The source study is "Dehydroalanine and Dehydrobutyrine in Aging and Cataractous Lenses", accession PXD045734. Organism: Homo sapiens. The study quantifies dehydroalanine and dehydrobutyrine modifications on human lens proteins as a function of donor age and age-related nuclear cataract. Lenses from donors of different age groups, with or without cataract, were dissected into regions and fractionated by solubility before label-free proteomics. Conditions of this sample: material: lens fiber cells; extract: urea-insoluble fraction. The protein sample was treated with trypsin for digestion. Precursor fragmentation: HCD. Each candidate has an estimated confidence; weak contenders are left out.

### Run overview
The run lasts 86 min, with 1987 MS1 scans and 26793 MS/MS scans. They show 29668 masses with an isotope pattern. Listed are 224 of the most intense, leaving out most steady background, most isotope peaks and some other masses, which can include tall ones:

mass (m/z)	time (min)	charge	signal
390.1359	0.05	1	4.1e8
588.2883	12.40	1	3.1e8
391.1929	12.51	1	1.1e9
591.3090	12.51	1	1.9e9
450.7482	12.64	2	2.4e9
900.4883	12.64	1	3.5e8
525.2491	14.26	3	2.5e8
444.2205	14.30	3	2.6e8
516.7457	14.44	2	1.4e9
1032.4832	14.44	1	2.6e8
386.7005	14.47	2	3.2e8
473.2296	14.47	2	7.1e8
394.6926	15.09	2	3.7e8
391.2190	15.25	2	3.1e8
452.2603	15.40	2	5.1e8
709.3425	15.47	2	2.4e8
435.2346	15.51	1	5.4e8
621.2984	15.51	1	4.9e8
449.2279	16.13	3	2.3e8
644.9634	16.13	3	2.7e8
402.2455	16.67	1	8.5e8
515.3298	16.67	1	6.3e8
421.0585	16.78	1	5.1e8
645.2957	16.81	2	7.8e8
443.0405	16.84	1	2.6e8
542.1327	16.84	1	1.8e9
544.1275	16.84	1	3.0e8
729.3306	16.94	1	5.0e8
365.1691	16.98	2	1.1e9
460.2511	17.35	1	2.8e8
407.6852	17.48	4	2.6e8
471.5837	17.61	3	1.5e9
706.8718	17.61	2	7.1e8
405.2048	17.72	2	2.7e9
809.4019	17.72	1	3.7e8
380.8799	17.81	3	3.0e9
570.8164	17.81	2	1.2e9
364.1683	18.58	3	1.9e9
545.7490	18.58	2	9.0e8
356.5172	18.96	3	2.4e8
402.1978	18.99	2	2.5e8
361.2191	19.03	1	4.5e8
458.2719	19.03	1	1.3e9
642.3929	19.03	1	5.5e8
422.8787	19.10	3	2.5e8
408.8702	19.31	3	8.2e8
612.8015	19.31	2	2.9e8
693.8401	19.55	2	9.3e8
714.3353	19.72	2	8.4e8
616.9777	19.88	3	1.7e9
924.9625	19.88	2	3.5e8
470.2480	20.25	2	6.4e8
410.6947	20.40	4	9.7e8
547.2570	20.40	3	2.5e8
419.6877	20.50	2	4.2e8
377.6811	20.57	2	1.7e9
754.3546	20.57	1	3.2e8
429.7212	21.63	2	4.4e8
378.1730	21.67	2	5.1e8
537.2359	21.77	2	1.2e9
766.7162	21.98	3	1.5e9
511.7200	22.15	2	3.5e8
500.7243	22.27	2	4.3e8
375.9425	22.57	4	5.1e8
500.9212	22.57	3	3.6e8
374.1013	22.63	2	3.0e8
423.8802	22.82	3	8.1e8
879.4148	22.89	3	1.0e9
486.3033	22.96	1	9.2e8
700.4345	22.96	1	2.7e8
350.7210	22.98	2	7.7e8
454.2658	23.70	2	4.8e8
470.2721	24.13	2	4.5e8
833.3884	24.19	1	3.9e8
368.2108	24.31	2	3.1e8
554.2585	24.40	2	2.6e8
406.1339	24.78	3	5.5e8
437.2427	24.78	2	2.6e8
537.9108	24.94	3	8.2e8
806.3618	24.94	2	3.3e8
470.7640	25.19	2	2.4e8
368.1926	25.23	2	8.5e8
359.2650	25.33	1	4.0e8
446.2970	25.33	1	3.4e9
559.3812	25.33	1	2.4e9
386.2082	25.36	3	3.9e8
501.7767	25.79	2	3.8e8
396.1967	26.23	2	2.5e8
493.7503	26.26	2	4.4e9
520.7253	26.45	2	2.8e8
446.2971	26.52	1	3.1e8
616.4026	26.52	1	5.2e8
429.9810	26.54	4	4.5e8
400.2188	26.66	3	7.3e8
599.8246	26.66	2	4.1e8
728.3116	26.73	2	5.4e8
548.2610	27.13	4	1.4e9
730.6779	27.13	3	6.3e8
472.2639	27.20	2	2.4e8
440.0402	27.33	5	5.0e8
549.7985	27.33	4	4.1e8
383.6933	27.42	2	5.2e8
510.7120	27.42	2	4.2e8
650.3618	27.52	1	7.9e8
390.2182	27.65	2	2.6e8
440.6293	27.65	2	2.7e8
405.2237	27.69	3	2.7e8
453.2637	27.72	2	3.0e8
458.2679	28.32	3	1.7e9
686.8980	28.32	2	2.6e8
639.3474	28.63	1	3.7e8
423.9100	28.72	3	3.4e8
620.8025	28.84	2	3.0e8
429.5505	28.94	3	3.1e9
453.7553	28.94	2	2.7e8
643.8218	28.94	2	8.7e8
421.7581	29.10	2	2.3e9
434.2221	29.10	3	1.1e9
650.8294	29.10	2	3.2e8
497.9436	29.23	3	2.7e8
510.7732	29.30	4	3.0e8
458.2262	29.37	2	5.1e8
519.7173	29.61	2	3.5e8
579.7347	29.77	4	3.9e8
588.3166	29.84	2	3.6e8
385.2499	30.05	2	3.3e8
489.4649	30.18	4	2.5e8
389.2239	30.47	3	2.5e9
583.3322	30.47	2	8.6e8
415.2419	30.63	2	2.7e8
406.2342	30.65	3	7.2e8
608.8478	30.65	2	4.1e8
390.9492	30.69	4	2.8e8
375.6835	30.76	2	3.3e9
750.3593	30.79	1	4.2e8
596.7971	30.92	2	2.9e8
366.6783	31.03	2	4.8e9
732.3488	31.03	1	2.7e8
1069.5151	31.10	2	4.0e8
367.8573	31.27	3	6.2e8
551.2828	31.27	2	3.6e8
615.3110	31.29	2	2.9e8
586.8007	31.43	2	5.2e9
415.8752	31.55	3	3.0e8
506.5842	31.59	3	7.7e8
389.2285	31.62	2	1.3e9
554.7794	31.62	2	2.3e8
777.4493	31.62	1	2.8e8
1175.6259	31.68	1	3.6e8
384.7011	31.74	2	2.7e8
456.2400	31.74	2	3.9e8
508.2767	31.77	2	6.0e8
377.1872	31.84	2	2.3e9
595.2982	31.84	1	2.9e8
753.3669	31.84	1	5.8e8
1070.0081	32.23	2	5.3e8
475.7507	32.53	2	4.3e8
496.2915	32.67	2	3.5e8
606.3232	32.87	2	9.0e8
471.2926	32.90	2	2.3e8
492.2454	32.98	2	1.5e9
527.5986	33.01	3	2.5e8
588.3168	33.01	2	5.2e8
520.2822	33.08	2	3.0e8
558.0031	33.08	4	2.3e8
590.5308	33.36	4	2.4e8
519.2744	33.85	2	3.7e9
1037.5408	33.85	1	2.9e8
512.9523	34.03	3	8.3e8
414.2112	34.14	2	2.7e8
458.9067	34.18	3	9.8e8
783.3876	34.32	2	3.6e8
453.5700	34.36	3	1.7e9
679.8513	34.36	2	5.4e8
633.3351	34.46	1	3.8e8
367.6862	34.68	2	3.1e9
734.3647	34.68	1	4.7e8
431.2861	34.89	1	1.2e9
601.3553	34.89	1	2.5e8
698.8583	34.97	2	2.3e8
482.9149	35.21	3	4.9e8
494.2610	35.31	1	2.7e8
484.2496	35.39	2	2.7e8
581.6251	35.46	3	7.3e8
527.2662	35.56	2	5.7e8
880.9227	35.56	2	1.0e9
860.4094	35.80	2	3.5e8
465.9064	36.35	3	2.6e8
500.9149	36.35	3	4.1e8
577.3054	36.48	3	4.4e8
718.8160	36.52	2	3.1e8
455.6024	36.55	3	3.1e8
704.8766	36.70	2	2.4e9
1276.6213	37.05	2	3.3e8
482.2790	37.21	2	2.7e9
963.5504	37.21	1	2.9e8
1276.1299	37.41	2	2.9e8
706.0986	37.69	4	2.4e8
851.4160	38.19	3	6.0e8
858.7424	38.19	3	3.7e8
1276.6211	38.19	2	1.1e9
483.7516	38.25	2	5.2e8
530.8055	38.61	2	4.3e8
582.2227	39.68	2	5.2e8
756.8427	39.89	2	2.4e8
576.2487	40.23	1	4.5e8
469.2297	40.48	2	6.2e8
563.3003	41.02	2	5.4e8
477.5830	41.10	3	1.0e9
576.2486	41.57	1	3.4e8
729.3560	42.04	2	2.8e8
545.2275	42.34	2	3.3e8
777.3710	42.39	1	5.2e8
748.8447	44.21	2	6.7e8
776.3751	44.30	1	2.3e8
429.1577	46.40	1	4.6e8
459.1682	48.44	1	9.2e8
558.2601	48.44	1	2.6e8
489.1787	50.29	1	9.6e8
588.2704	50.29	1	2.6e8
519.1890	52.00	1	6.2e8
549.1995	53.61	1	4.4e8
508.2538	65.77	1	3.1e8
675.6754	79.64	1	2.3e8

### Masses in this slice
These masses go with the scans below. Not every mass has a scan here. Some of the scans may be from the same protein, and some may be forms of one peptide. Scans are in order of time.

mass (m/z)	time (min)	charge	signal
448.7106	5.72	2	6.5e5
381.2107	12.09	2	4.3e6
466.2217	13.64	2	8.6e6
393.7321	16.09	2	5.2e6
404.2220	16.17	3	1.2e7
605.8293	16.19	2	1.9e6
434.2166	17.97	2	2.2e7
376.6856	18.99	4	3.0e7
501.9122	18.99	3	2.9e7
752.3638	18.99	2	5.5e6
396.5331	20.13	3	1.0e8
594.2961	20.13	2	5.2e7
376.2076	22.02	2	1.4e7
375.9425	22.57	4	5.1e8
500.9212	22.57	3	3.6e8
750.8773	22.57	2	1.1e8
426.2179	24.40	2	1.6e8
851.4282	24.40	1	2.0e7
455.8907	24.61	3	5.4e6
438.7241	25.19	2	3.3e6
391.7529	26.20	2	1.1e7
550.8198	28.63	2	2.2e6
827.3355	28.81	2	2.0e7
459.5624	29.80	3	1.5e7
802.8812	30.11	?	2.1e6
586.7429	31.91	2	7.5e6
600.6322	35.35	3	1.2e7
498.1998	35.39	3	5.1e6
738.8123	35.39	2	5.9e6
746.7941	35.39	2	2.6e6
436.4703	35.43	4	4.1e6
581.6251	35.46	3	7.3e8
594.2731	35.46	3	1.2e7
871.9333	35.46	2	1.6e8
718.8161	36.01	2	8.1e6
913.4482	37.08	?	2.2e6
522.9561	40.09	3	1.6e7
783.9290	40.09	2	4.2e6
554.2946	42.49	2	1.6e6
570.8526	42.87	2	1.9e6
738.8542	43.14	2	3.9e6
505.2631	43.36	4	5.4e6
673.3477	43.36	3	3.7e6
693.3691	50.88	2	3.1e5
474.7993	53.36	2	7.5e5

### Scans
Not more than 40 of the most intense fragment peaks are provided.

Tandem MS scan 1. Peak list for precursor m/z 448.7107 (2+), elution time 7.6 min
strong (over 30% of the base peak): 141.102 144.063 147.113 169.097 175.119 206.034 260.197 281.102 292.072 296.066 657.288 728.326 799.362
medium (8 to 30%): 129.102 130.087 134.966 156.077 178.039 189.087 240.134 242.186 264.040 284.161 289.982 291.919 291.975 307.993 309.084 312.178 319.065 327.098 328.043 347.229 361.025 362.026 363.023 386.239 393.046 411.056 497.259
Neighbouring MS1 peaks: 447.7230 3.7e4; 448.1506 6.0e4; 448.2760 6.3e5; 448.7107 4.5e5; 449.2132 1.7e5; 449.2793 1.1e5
Call: PAAC[Carbamidomethyl]ANHR (firm, 99%)
From: Beta-crystallin A4 (CRYBA4, P53673)
Matched peaks: {"141.102": "a2", "169.097": "b2", "175.119": "y1", "240.134": "b3", "312.178": "y2", "497.259": "y4", "657.288": "y5", "728.326": "y6", "799.362": "y7"}

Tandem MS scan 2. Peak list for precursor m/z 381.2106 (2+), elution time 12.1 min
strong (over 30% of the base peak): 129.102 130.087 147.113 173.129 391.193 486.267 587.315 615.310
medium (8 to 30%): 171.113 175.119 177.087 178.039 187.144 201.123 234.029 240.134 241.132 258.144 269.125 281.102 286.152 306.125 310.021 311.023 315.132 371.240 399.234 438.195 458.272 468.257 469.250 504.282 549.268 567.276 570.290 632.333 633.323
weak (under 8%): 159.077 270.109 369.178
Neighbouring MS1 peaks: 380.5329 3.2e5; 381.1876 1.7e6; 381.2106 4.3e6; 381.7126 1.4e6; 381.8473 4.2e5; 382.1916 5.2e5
Call: AK[Carbamidomethyl]AASEK (speculative, 20%); [Carbamidomethyl]-AKAASEK (speculative, 15%)
From: Ankyrin-3 (ANK3, Q12955), if the peptide is right
Matched peaks, taking the likeliest candidate: {"129.102": "y1-H2O", "130.087": "y1-NH3", "147.113": "y1", "240.134": "b2-NH3", "258.144": "y2-H2O", "371.240": "a4", "399.234": "b4", "458.272": "a5", "468.257": "b5-H2O", "469.250": "b5-NH3", "486.267": "b5", "587.315": "a6", "615.310": "b6"}

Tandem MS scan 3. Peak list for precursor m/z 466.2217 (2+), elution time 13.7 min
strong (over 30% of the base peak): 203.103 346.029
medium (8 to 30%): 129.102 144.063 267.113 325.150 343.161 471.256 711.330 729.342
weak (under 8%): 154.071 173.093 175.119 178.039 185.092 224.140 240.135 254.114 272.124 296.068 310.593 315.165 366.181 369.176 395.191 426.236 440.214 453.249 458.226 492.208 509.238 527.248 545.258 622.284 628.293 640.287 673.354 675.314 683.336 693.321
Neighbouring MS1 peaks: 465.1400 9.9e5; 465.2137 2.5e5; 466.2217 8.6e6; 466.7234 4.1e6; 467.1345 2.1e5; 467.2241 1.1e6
Call: unassigned

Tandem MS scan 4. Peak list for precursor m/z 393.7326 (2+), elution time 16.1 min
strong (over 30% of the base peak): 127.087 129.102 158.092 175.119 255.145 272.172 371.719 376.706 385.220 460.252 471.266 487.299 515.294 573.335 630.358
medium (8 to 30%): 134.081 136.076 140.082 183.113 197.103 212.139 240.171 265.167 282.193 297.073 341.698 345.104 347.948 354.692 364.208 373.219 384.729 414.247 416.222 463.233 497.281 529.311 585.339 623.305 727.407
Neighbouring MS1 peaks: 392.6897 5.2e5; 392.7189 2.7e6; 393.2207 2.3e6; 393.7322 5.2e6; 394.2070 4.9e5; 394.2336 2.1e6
Call: RTVSAPR (fair, 65%)
Matched peaks: {"158.092": "y1-NH3", "175.119": "y1", "255.145": "y2-NH3", "272.172": "y2", "384.729": "precursor-H2O++", "385.220": "precursor-NH3++", "487.299": "a5", "497.281": "b5-H2O", "515.294": "b5", "529.311": "y5", "630.358": "y6"}

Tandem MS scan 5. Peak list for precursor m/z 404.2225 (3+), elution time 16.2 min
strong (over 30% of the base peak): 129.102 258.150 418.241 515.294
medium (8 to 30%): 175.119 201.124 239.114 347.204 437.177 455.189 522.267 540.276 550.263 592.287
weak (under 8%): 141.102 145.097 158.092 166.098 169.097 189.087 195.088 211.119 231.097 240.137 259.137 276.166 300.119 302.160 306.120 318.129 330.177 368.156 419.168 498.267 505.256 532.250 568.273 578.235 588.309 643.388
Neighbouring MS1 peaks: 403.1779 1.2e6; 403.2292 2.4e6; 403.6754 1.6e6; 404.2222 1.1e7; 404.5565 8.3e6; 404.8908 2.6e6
Call: HTESLKPAATR (firm, 99%)
From: 3-oxo-5-alpha-steroid 4-dehydrogenase 2 (SRD5A2, P31213)
Matched peaks: {"141.102": "int(PA-CO)", "158.092": "y1-NH3", "169.097": "int(PA)", "175.119": "y1", "201.124": "int(SL)", "211.119": "a2", "231.097": "int(TE)", "239.114": "b2", "258.150": "y5++", "259.137": "y2-NH3", "276.166": "y2", "300.119": "int(TES-H2O)", "318.129": "int(TES)", "330.177": "y3-NH3", "347.204": "y3", "368.156": "b3", "418.241": "y4", "437.177": "b4-H2O", "455.189": "b4", "498.267": "y5-NH3", "515.294": "y5", "540.276": "a5", "550.263": "b5-H2O", "568.273": "b5", "643.388": "y6"}

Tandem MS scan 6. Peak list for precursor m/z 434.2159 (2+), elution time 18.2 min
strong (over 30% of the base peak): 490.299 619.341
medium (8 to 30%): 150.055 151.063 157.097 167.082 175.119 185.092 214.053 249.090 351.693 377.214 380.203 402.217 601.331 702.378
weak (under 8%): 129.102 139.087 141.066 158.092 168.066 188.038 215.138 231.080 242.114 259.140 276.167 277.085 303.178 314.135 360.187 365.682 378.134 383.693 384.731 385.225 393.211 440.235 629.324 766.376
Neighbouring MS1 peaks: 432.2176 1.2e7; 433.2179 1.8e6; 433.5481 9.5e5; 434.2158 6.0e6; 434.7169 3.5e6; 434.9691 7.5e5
Call: TM[Oxidation]ELTTR (firm, 99%)
From: Aquaporin-5 (AQP5, P55064)
Matched peaks: {"158.092": "y1-NH3", "175.119": "y1", "185.092": "b2-CH4SO", "215.138": "int(LT)", "231.080": "b2-H2O", "249.090": "b2", "259.140": "y2-NH3", "276.167": "y2", "277.085": "int(M[Oxidation]E)", "314.135": "b3-CH4SO", "351.693": "y6-CH4SO++", "360.187": "y3-NH3", "377.214": "y3", "378.134": "b3", "383.693": "y6++", "402.217": "precursor-CH4SO++", "490.299": "y4", "601.331": "y5-H2O", "619.341": "y5", "702.378": "y6-CH4SO", "766.376": "y6"}

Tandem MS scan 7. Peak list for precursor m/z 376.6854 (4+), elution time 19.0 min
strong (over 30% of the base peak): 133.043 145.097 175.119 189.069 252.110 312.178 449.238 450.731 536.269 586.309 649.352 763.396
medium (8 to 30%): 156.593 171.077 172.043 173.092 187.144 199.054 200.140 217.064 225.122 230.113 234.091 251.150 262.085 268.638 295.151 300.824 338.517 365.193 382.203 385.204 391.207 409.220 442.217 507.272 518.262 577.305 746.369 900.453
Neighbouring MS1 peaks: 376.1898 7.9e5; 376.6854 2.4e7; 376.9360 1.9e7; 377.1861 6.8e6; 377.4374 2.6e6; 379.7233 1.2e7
Call: C[Carbamidomethyl]TAGTLHNLSHHR (firm, 99%)
From: Catenin beta-1 (CTNNB1, P35222)
Matched peaks: {"133.043": "a1", "145.097": "int(TA-CO)", "156.593": "y2++", "173.092": "int(TA)", "175.119": "y1", "225.122": "y3++", "230.113": "int(TAG)", "234.091": "a2", "251.150": "int(LH)", "252.110": "int(HN)", "262.085": "b2", "268.638": "y4++", "295.151": "y2-NH3", "300.824": "y7+++", "312.178": "y2", "338.517": "y8+++", "365.193": "int(LHN)", "382.203": "y6++", "391.207": "y10+++", "409.220": "int(GTLH)", "442.217": "y7-NH3++", "449.238": "y3", "450.731": "y7++", "507.272": "y8++", "518.262": "y4-H2O", "536.269": "y4", "577.305": "y10-H2O++", "586.309": "y10++", "649.352": "y5", "746.369": "y6-NH3", "763.396": "y6", "900.453": "y7"}

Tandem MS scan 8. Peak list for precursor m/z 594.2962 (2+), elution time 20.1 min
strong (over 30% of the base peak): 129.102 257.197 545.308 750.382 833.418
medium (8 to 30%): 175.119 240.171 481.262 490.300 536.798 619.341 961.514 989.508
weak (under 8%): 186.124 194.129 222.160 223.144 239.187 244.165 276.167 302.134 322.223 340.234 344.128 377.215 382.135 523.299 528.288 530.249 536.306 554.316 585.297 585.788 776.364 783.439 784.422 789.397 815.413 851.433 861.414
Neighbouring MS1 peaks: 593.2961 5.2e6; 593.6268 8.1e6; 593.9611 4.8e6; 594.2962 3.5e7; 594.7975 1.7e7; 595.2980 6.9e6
Compared with scan 6, the neutral mass is about 320.16 Da heavier. Recurring here: scan 6's y1, y2, y3, y4 and y5.
Call: KKT[Phospho]MELTTR (firm, 99%)
From: Aquaporin-5 (AQP5, P55064)
Matched peaks: {"175.119": "y1", "239.187": "b2-H2O", "240.171": "b2-NH3", "257.197": "b2", "276.167": "y2", "340.234": "b3-H3PO4", "377.215": "y3", "481.262": "y8-H3PO4++", "490.300": "y4", "530.249": "y8++", "545.308": "precursor-H3PO4++", "585.297": "precursor-H2O++", "585.788": "precursor-NH3++", "619.341": "y5", "750.382": "y6", "833.418": "y7-H3PO4", "961.514": "y8-H3PO4"}

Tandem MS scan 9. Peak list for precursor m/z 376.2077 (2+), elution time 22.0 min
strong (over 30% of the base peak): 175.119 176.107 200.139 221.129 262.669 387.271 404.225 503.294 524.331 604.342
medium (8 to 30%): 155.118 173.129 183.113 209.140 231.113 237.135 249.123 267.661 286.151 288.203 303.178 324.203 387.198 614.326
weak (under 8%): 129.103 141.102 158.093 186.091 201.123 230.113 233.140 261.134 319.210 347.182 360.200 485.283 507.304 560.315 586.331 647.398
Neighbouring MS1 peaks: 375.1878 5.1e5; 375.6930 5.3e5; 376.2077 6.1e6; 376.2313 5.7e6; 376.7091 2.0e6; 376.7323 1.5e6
Call: unknown

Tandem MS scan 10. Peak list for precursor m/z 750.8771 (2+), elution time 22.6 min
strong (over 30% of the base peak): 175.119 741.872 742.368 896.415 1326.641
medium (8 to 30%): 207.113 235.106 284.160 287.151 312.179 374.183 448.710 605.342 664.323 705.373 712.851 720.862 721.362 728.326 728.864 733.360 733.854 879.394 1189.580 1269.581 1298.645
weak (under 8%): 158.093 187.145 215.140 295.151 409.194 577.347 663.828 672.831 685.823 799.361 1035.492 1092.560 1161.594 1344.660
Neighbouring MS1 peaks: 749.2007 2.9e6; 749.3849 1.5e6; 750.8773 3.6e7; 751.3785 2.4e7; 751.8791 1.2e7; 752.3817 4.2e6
Compared with scan 1, this peptide measures about 604.33 Da heavier. The peaks in common include scan 1's y1, y2, y6 and y7.
Call: LTSFRPAAC[Carbamidomethyl]ANHR (firm, 99%)
From: Beta-crystallin A4 (CRYBA4, P53673)
Matched peaks: {"158.093": "y1-NH3", "175.119": "y1", "187.145": "a2", "207.113": "int(SF-CO)", "215.140": "b2", "235.106": "int(SF)", "284.160": "b3-H2O", "295.151": "y2-NH3", "312.179": "y2", "409.194": "y3-NH3", "448.710": "y8++", "577.347": "a5", "605.342": "b5", "663.828": "b12++", "685.823": "y12-NH3++", "728.326": "y6", "741.872": "precursor-H2O++", "742.368": "precursor-NH3++", "799.361": "y7", "879.394": "y8-NH3", "896.415": "y8", "1035.492": "y9-NH3", "1189.580": "b11", "1269.581": "y11-NH3", "1298.645": "a12", "1326.641": "b12"}

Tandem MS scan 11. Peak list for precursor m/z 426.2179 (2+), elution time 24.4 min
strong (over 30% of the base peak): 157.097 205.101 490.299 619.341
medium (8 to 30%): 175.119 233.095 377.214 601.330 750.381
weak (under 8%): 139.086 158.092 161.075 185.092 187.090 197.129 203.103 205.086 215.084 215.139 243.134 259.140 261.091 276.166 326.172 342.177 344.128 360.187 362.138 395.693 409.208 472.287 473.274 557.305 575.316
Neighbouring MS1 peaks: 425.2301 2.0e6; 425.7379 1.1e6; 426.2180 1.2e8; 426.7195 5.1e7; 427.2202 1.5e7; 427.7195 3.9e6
Against scan 6, this peptide measures about 16.00 Da lighter. The peaks in common include that scan's y1, y2, y3, y4 and y5. Shifted by that mass: scan 6's b2 to 233.095, b3 to 362.138, y6 to 750.381.
Call: TMELTTR (firm, 99%)
From: Aquaporin-5 (AQP5, P55064)
Matched peaks: {"158.092": "y1-NH3", "175.119": "y1", "185.092": "int(TT-H2O)", "197.129": "int(LT-H2O)", "203.103": "int(TT)", "205.101": "a2", "215.084": "b2-H2O", "215.139": "int(LT)", "233.095": "b2", "243.134": "int(EL)", "259.140": "y2-NH3", "261.091": "int(ME)", "276.166": "y2", "344.128": "b3-H2O", "360.187": "y3-NH3", "362.138": "b3", "377.214": "y3", "472.287": "y4-H2O", "473.274": "y4-NH3", "490.299": "y4", "601.330": "y5-H2O", "619.341": "y5", "750.381": "y6"}

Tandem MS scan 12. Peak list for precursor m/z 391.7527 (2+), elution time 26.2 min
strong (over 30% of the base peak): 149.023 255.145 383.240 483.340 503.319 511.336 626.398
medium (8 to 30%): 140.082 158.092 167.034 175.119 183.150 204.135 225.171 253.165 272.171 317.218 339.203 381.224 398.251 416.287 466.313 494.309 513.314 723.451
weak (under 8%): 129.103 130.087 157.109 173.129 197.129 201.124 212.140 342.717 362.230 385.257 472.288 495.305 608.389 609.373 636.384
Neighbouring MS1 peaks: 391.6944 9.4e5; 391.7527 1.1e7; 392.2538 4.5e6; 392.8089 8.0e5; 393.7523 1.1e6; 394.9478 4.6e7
Call: RLAGPLR (firm, 98%)
From: Protein FAM3A (FAM3A, P98173)
Matched peaks: {"157.109": "y1-H2O", "158.092": "y1-NH3", "175.119": "y1", "253.165": "b2-NH3", "339.203": "int(LAGP)", "381.224": "b4-NH3", "383.240": "precursor-NH3++", "385.257": "y3", "398.251": "b4", "495.305": "b5", "513.314": "y5", "608.389": "b6", "609.373": "y6-NH3", "626.398": "y6"}

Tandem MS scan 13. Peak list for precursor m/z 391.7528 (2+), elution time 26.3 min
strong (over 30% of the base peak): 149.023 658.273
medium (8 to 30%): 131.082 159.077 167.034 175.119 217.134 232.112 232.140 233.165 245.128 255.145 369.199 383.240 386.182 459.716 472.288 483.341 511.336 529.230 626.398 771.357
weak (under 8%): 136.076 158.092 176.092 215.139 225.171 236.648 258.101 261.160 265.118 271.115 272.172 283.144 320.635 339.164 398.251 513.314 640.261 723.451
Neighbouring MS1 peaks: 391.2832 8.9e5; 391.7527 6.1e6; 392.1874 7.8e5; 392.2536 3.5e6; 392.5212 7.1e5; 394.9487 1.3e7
Same precursor as scan 12 and at about the same time. The peaks in common include that scan's b4, y1, y5 and y6.
Call: RLAGPLR (fair, 70%); RLAGLPR (speculative, 20%)
From: Protein FAM3A (FAM3A, P98173), if the peptide is right
Matched peaks, taking the likeliest candidate: {"158.092": "y1-NH3", "175.119": "y1", "383.240": "precursor-NH3++", "398.251": "b4", "513.314": "y5", "626.398": "y6"}

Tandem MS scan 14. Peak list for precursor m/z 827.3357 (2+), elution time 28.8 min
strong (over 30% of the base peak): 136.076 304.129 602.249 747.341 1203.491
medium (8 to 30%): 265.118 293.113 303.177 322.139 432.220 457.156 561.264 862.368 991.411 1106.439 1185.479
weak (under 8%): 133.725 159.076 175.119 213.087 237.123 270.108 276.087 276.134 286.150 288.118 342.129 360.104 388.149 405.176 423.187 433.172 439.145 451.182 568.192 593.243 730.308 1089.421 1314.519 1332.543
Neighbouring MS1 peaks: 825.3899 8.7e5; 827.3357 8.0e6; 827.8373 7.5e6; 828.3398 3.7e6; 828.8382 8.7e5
Call: GTYEPDEDWEEQR (firm, 99%)
From: Aquaporin-5 (AQP5, P55064)
Matched peaks: {"136.076": "imm(Y)", "159.076": "b2", "175.119": "y1", "213.087": "int(PD)", "237.123": "int(TY-CO)", "265.118": "int(TY)", "286.150": "y2-NH3", "293.113": "int(YE)", "303.177": "y2", "304.129": "b3-H2O", "322.139": "b3", "342.129": "int(EPD)", "360.104": "int(DED)", "423.187": "a4", "432.220": "y3", "433.172": "b4-H2O", "451.182": "b4", "457.156": "int(PDED)", "561.264": "y4", "593.243": "y9-H2O++", "602.249": "y9++", "730.308": "y5-NH3", "747.341": "y5", "862.368": "y6", "991.411": "y7", "1089.421": "y8-NH3", "1106.439": "y8", "1185.479": "y9-H2O", "1203.491": "y9", "1314.519": "y10-H2O", "1332.543": "y10"}

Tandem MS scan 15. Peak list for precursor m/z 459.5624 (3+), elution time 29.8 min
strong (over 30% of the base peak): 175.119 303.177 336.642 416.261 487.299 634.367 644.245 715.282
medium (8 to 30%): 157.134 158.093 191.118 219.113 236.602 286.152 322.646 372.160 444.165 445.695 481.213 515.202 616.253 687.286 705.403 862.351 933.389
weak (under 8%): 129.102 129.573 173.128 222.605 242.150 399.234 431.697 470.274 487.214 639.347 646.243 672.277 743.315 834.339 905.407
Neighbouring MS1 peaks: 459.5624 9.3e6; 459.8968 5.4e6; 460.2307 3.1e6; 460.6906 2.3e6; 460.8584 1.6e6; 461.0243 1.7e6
Call: M[Oxidation]RGE[Dehydrated]AEAFAIGAR (fair, 70%); M[Oxidation]RGEAE[Dehydrated]AFAIGAR (speculative, 15%)
From: Flotillin-1 (FLOT1, O75955)
Matched peaks, taking the likeliest candidate: {"158.093": "y1-NH3", "175.119": "y1", "191.118": "int(AF-CO)", "219.113": "int(AF)", "236.602": "b4++", "242.150": "int(AIG)", "286.152": "y3-NH3", "303.177": "y3", "336.642": "b6++", "372.160": "b7++", "399.234": "y4-NH3", "416.261": "y4", "445.695": "b8++", "470.274": "y5-NH3", "481.213": "b9++", "487.299": "y5", "634.367": "y6", "672.277": "b6", "705.403": "y7", "743.315": "b7"}

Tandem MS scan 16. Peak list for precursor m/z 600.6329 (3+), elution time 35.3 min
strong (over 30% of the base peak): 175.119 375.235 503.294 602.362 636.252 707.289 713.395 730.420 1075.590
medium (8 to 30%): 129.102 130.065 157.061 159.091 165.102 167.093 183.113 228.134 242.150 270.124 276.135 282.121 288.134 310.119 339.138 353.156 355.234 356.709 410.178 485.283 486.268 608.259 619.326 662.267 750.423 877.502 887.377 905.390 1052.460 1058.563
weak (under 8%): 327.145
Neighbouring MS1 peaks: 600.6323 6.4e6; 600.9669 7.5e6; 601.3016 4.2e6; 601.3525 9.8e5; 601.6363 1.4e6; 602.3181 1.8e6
Call: EWGSH[Carbamidomethyl]APTFQVQSIR (speculative, 30%); [Carbamidomethyl]-EWGSHAPTFQVQSIR (speculative, 30%); E[Carbamidomethyl]WGSHAPTFQVQSIR (speculative, 10%)
From: Beta-crystallin A4 (CRYBA4, P53673), if the peptide is right
Matched peaks, taking the likeliest candidate: {"159.091": "imm(W)", "175.119": "y1", "228.134": "int(QV)", "276.135": "int(FQ)", "282.121": "int(SH[Carbamidomethyl])", "288.134": "a2", "353.156": "int(SH[Carbamidomethyl]A)", "356.709": "y6-H2O++", "375.235": "y3", "410.178": "int(GSH[Carbamidomethyl]A)", "485.283": "y4-H2O", "486.268": "y4-NH3", "503.294": "y4", "602.362": "y5", "636.252": "b5-H2O", "707.289": "b6-H2O", "713.395": "y6-NH3", "730.420": "y6", "905.390": "b8-H2O", "1052.460": "b9-H2O", "1058.563": "y9-NH3", "1075.590": "y9"}

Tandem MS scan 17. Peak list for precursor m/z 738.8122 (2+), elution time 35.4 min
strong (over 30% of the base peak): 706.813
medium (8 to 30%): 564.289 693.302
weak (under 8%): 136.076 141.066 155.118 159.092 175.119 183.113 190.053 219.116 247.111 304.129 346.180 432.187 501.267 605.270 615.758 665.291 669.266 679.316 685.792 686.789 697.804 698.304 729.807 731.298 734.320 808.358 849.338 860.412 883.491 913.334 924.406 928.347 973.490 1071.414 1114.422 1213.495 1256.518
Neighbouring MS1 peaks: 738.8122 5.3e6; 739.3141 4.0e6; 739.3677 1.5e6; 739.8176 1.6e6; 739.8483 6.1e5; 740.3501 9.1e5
Call: M[Oxidation]VVWDEDGFQGR + a sodium ion in place of a proton (+21.982 Da) (site open) (good, 90%)
From: Beta-crystallin A4 (CRYBA4, P53673)
Matched peaks: {"159.092": "imm(W)", "175.119": "y1", "183.113": "b2-CH4SO", "219.116": "a2", "247.111": "b2", "346.180": "b3", "564.289": "y5", "605.270": "b5-CH4SO", "615.758": "y10++", "665.291": "y11++", "669.266": "b5", "679.316": "y6", "706.813": "precursor-CH4SO++", "729.807": "precursor-H2O++", "808.358": "y7", "849.338": "b7-CH4SO", "913.334": "b7", "928.347": "y8-NH3", "1114.422": "y9-NH3", "1213.495": "y10-NH3"}

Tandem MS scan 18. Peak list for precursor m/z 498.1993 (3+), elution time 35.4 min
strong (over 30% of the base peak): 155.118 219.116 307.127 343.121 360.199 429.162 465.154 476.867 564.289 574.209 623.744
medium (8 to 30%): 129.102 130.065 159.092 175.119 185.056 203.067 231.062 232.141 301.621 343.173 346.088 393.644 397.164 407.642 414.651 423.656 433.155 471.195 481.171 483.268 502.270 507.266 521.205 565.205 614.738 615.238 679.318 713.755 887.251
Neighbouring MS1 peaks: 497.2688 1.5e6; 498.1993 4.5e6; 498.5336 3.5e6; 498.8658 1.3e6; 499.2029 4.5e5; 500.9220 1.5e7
Against scan 17, this peptide measures about 15.97 Da heavier. The peaks in common include that scan's y1, y5 and y6. Shifted by that mass, divided by the ion's charge: that scan's y10++ to 623.744.
Call: M[Oxidation]VVWDEDGFQGR + a calcium ion in place of two protons (+37.947 Da) (site open) (good, 90%)
From: Beta-crystallin A4 (CRYBA4, P53673)
Matched peaks: {"159.092": "imm(W)", "175.119": "y1", "219.116": "a2", "232.141": "y2", "343.173": "y3-NH3", "360.199": "y3", "476.867": "precursor-CH4SO+++", "481.171": "y8++", "507.266": "y4", "564.289": "y5", "565.205": "y9-H2O++", "574.209": "y9++", "614.738": "y10-H2O++", "615.238": "y10-H2O++ isotope", "623.744": "y10++", "679.318": "y6"}

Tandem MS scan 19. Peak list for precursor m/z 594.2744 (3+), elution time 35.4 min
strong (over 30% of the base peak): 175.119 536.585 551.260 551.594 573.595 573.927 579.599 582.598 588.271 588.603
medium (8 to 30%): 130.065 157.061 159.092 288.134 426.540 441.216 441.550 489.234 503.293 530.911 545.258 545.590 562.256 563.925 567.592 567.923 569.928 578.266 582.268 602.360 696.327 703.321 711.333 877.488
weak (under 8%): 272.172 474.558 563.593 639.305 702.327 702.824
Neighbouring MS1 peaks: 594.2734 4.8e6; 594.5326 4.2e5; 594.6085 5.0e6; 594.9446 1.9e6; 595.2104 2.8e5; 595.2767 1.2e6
Call: EWGSHAPTFQVQSIR plus a calcium ion in place of two protons (+37.947 Da), site not determined (tentative, 40%)
From: Beta-crystallin A4 (CRYBA4, P53673), if the peptide is right
Matched peaks: {"159.092": "imm(W)", "175.119": "y1", "503.293": "y4", "588.271": "precursor-H2O+++", "588.603": "precursor-NH3+++", "602.360": "y5", "877.488": "y7"}

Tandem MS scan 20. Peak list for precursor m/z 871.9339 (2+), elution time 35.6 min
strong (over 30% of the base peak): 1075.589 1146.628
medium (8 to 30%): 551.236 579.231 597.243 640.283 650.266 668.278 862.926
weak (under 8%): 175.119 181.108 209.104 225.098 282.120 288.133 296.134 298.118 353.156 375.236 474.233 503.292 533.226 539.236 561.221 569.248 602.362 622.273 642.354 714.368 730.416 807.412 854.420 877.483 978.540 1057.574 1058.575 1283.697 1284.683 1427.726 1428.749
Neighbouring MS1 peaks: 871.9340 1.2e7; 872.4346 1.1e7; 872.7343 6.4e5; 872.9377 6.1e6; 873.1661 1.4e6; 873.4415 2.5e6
Call: EWGSHAPTFQVQSIR (firm, 99%)
From: Beta-crystallin A4 (CRYBA4, P53673)
Matched peaks: {"175.119": "y1", "181.108": "int(HA-CO)", "209.104": "int(HA)", "225.098": "int(SH)", "282.120": "int(GSH)", "288.133": "a2", "296.134": "int(SHA)", "298.118": "b2-H2O", "353.156": "int(GSHA)", "375.236": "y3", "474.233": "int(PTFQ)", "503.292": "y4", "569.248": "a5", "579.231": "b5-H2O", "597.243": "b5", "602.362": "y5", "640.283": "a6", "642.354": "y11++", "650.266": "b6-H2O", "668.278": "b6", "714.368": "y13++", "730.416": "y6", "807.412": "y14++", "862.926": "precursor-H2O++", "877.483": "y7", "978.540": "y8", "1057.574": "y9-H2O", "1058.575": "y9-NH3", "1075.589": "y9", "1146.628": "y10", "1283.697": "y11", "1427.726": "y13"}

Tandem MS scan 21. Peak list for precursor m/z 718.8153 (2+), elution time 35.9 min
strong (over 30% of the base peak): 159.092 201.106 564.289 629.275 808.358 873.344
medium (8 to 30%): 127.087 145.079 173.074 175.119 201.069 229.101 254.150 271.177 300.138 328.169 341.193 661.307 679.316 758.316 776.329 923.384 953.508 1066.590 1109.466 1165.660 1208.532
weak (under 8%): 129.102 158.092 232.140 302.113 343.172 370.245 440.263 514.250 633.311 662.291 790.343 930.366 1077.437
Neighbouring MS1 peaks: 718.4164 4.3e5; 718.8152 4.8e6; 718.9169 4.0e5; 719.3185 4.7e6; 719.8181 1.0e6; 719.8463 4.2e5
Call: unidentified

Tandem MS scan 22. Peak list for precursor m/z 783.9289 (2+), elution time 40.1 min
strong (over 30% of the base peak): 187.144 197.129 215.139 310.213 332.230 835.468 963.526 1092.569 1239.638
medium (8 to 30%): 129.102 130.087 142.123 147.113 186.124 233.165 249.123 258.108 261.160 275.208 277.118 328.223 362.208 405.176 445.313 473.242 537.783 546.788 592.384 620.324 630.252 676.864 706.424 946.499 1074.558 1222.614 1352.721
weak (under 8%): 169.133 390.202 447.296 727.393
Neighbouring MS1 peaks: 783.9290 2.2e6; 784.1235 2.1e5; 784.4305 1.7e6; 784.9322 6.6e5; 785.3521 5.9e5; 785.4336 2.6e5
Call: LTIFEQENFLGKK (firm, 99%)
From: Beta-crystallin A4 (CRYBA4, P53673)
Matched peaks: {"129.102": "y1-H2O", "130.087": "y1-NH3", "147.113": "y1", "186.124": "int(GK)", "187.144": "a2", "197.129": "b2-H2O", "215.139": "b2", "233.165": "int(IF-CO)", "249.123": "int(FE-CO)", "258.108": "int(EQ)", "261.160": "int(IF)", "275.208": "y2", "277.118": "int(FE)", "310.213": "b3-H2O", "328.223": "b3", "332.230": "y3", "362.208": "int(TIF)", "390.202": "int(IFE)", "405.176": "int(FEQ)", "445.313": "y4", "537.783": "y9-H2O++", "546.788": "y9++", "592.384": "y5", "620.324": "y10++", "676.864": "y11++", "706.424": "y6", "727.393": "y12++", "835.468": "y7", "946.499": "y8-NH3", "963.526": "y8", "1074.558": "y9-H2O", "1092.569": "y9", "1222.614": "y10-NH3", "1239.638": "y10", "1352.721": "y11"}

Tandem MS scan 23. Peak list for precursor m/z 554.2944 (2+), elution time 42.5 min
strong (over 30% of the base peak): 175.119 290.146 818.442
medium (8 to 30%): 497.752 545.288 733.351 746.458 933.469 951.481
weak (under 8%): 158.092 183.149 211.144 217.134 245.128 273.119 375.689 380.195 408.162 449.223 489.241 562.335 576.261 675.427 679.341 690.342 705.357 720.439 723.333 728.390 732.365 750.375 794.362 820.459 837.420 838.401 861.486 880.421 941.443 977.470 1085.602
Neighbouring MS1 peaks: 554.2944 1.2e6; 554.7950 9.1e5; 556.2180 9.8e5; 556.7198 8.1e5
Call: LPFPIIDDR plus a sodium ion in place of a proton (+21.982 Da), site not determined (good, 90%)
From: Peroxiredoxin-6 (PRDX6, P30041)
Matched peaks: {"158.092": "y1-NH3", "175.119": "y1", "183.149": "a2", "211.144": "b2", "217.134": "int(PF-CO)", "245.128": "int(PF)", "273.119": "y2-NH3", "290.146": "y2", "375.689": "y6++", "449.223": "y7++", "489.241": "y8-NH3++", "497.752": "y8++", "545.288": "precursor-H2O++", "576.261": "int(PIID[Cation:Na]D)", "705.357": "int(PFPIID[Cation:Na])", "732.365": "y6-H2O", "733.351": "y6-NH3", "750.375": "y6", "818.442": "b7", "880.421": "y7-NH3", "933.469": "b8", "977.470": "y8-NH3"}

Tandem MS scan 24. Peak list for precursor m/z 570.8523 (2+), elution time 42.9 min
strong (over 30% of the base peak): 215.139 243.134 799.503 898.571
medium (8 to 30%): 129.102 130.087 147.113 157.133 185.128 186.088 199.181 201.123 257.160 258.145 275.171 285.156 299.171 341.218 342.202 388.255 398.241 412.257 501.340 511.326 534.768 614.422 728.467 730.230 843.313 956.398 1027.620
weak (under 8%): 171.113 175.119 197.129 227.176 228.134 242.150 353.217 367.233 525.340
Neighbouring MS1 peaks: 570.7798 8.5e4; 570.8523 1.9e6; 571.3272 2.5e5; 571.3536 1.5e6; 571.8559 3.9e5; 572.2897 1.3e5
Call: LEVANLLLQK (firm, 99%)
From: Ankyrin-3 (ANK3, Q12955)
Matched peaks: {"129.102": "y1-H2O", "130.087": "y1-NH3", "147.113": "y1", "171.113": "int(VA)", "186.088": "int(AN)", "199.181": "int(LL-CO)", "215.139": "a2", "227.176": "int(LL)", "228.134": "int(NL)", "242.150": "int(LQ)", "243.134": "b2", "257.160": "y2-H2O", "258.145": "y2-NH3", "275.171": "y2", "285.156": "int(VAN)", "299.171": "int(ANL)", "341.218": "int(NLL)", "342.202": "b3", "388.255": "y3", "398.241": "int(VANL)", "412.257": "int(ANLL)", "501.340": "y4", "614.422": "y5", "728.467": "y6", "799.503": "y7", "898.571": "y8", "1027.620": "y9"}

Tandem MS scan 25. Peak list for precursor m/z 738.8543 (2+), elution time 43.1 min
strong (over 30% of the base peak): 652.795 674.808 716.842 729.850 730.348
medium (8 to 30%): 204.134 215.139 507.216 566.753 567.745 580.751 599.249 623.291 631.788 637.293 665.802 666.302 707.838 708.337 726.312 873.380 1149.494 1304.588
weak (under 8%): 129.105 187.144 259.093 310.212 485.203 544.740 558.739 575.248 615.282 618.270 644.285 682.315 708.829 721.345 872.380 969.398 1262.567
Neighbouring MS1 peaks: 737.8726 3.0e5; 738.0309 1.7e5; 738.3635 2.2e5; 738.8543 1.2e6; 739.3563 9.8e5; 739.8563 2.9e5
Call: LTIFEQENFLGK with a calcium ion in place of two protons (+37.947 Da) (unlocalised) (tentative, 40%)
From: Beta-crystallin A4 (CRYBA4, P53673), if the peptide is right
Matched peaks: {"187.144": "a2", "204.134": "y2", "215.139": "b2", "310.212": "b3-H2O", "575.248": "y9++", "631.788": "y10++", "682.315": "y11++", "729.850": "precursor-H2O++", "730.348": "precursor-NH3++", "873.380": "y7", "1149.494": "y9", "1262.567": "y10"}

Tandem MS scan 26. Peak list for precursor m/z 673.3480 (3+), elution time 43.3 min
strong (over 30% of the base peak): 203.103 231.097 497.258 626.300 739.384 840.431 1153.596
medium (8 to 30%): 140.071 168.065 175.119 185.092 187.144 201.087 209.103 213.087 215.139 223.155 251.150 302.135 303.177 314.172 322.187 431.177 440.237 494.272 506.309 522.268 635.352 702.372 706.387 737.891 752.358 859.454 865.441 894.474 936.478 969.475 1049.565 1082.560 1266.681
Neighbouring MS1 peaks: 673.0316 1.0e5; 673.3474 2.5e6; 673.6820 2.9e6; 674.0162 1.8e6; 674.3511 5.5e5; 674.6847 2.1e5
Call: TEAEIAHIALETLEGHQR (firm, 99%)
From: Flotillin-1 (FLOT1, O75955)
Matched peaks: {"175.119": "y1", "187.144": "int(TL-CO)", "201.087": "int(EA)", "203.103": "a2", "209.103": "int(AH)", "213.087": "b2-H2O", "215.139": "int(TL)", "223.155": "int(HI-CO)", "231.097": "b2", "251.150": "int(HI)", "302.135": "b3", "303.177": "y2", "314.172": "int(AEI)", "322.187": "int(IAH)", "431.177": "b4", "440.237": "y3", "497.258": "y4", "626.300": "y5", "702.372": "y12++", "737.891": "y13++", "739.384": "y6", "752.358": "b7", "840.431": "y7", "865.441": "b8", "894.474": "y16++", "936.478": "b9", "969.475": "y8", "1049.565": "b10", "1082.560": "y9", "1153.596": "y10", "1266.681": "y11"}

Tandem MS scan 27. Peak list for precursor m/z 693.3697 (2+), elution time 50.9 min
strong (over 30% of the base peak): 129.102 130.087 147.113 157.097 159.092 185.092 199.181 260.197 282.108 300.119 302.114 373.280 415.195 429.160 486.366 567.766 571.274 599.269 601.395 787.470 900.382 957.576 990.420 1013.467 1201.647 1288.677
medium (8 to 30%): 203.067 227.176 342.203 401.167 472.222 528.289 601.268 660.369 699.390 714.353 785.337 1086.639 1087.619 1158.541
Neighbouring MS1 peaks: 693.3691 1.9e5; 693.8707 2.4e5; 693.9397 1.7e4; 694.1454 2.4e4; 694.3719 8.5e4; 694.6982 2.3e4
Call: PSDEGLWDILIK (firm, 99%)
From: Protein sidekick-2 (SDK2, Q58EX2)
Matched peaks: {"129.102": "y1-H2O", "130.087": "y1-NH3", "147.113": "y1", "157.097": "a2", "159.092": "imm(W)", "185.092": "b2", "199.181": "int(IL-CO)", "203.067": "int(SD)", "227.176": "int(IL)", "260.197": "y2", "282.108": "b3-H2O", "300.119": "b3", "302.114": "int(WD)", "342.203": "int(DIL)", "373.280": "y3", "401.167": "a4", "415.195": "int(LWD)", "429.160": "b4", "472.222": "int(GLWD)", "486.366": "y4", "571.274": "a6", "599.269": "b6", "601.395": "y5", "785.337": "b7", "787.470": "y6", "900.382": "b8", "957.576": "y8", "1013.467": "b9", "1201.647": "y10", "1288.677": "y11"}

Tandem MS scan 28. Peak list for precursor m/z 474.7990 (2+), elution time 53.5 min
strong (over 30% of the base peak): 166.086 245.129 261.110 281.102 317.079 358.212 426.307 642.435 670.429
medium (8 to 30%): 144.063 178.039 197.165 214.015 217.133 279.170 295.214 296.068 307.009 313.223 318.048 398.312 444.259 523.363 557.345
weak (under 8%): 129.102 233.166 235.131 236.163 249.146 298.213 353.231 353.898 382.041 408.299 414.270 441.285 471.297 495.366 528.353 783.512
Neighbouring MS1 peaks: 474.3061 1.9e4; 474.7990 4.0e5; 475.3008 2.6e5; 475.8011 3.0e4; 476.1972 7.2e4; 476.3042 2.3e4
Call: KALIPFIF (firm, 99%)
From: 3-oxo-5-alpha-steroid 4-dehydrogenase 2 (SRD5A2, P31213)
Matched peaks: {"166.086": "y1", "279.170": "y2", "295.214": "b3-H2O", "298.213": "int(ALI)", "313.223": "b3", "358.212": "int(IPF)", "398.312": "a4", "408.299": "b4-H2O", "426.307": "b4", "471.297": "int(LIPF)", "495.366": "a5", "523.363": "b5", "642.435": "a6", "670.429": "b6", "783.512": "b7"}

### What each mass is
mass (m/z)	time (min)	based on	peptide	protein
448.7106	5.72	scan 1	PAAC[Carbamidomethyl]ANHR	CRYBA4
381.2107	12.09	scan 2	AK[Carbamidomethyl]AASEK (only a guess)	ANK3, if the peptide is right
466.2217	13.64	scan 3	not assigned	-
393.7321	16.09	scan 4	RTVSAPR (uncertain)	-
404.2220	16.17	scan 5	HTESLKPAATR	SRD5A2
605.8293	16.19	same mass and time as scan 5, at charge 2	HTESLKPAATR	SRD5A2
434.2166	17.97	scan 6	TM[Oxidation]ELTTR	AQP5
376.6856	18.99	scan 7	C[Carbamidomethyl]TAGTLHNLSHHR	CTNNB1
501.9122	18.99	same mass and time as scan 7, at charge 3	C[Carbamidomethyl]TAGTLHNLSHHR	CTNNB1
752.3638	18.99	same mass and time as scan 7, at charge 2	C[Carbamidomethyl]TAGTLHNLSHHR	CTNNB1
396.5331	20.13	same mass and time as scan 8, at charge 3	KKT[Phospho]MELTTR	AQP5
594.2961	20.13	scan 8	KKT[Phospho]MELTTR	AQP5
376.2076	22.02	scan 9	not assigned	-
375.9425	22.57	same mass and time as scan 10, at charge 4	LTSFRPAAC[Carbamidomethyl]ANHR	CRYBA4
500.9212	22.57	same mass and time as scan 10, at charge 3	LTSFRPAAC[Carbamidomethyl]ANHR	CRYBA4
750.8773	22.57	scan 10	LTSFRPAAC[Carbamidomethyl]ANHR	CRYBA4
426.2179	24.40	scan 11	TMELTTR	AQP5
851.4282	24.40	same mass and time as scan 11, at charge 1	TMELTTR	AQP5
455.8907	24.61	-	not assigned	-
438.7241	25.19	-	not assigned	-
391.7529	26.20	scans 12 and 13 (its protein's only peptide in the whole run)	RLAGPLR	FAM3A (rests on one peptide)
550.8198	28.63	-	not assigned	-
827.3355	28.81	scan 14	GTYEPDEDWEEQR	AQP5
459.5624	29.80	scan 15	M[Oxidation]RGE[Dehydrated]AEAFAIGAR (site uncertain)	FLOT1
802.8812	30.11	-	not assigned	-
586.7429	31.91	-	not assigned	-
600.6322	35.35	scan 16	EWGSH[Carbamidomethyl]APTFQVQSIR (only a guess)	CRYBA4, if the peptide is right
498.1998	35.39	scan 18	M[Oxidation]VVWDEDGFQGR with a calcium ion in place of two protons (+37.947 Da); the site is not settled	CRYBA4
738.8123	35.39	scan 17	M[Oxidation]VVWDEDGFQGR with a sodium ion in place of a proton (+21.982 Da); the site is not settled	CRYBA4
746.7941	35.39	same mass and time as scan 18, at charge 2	M[Oxidation]VVWDEDGFQGR and a calcium ion in place of two protons (+37.947 Da), position not fixed by the fragments	CRYBA4
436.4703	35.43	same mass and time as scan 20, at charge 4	EWGSHAPTFQVQSIR	CRYBA4
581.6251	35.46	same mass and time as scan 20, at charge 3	EWGSHAPTFQVQSIR	CRYBA4
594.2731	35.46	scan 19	EWGSHAPTFQVQSIR + a calcium ion in place of two protons (+37.947 Da) (site open) (only a guess)	CRYBA4, if the peptide is right
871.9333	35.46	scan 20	EWGSHAPTFQVQSIR	CRYBA4
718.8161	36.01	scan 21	not assigned	-
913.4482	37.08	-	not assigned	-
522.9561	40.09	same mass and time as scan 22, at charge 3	LTIFEQENFLGKK	CRYBA4
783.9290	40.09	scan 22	LTIFEQENFLGKK	CRYBA4
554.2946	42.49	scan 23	LPFPIIDDR and a sodium ion in place of a proton (+21.982 Da), position not fixed by the fragments	PRDX6
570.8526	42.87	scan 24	LEVANLLLQK	ANK3
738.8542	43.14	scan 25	LTIFEQENFLGK, carrying a calcium ion in place of two protons (+37.947 Da) at an undetermined site (only a guess)	CRYBA4, if the peptide is right
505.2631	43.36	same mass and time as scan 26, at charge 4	TEAEIAHIALETLEGHQR	FLOT1
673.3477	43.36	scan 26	TEAEIAHIALETLEGHQR	FLOT1
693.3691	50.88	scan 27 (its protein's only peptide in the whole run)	PSDEGLWDILIK	SDK2 (rests on one peptide)
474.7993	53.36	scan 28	KALIPFIF	SRD5A2

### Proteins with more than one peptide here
- Scans 1, 10, 17, 18, 20 and 22: 5 peptides of Beta-crystallin A4 (CRYBA4, P53673). These scans cover residues 14-25, 91-103, 107-119 and 178-192 of its 196 residues. Scans 16, 19 and 25 may belong here too.
- Scans 5 and 28: 2 peptides of 3-oxo-5-alpha-steroid 4-dehydrogenase 2 (SRD5A2, P31213). These scans cover residues 36-46 and 247-254 of its 254 residues.
- Scans 6, 8, 11 and 14: 3 peptides of Aquaporin-5 (AQP5, P55064). These scans cover residues 241-253 and 257-265 of its 265 residues.
- Scans 15 and 26: 2 peptides of Flotillin-1 (FLOT1, O75955). These scans cover residues 92-109 and 318-330 of its 427 residues.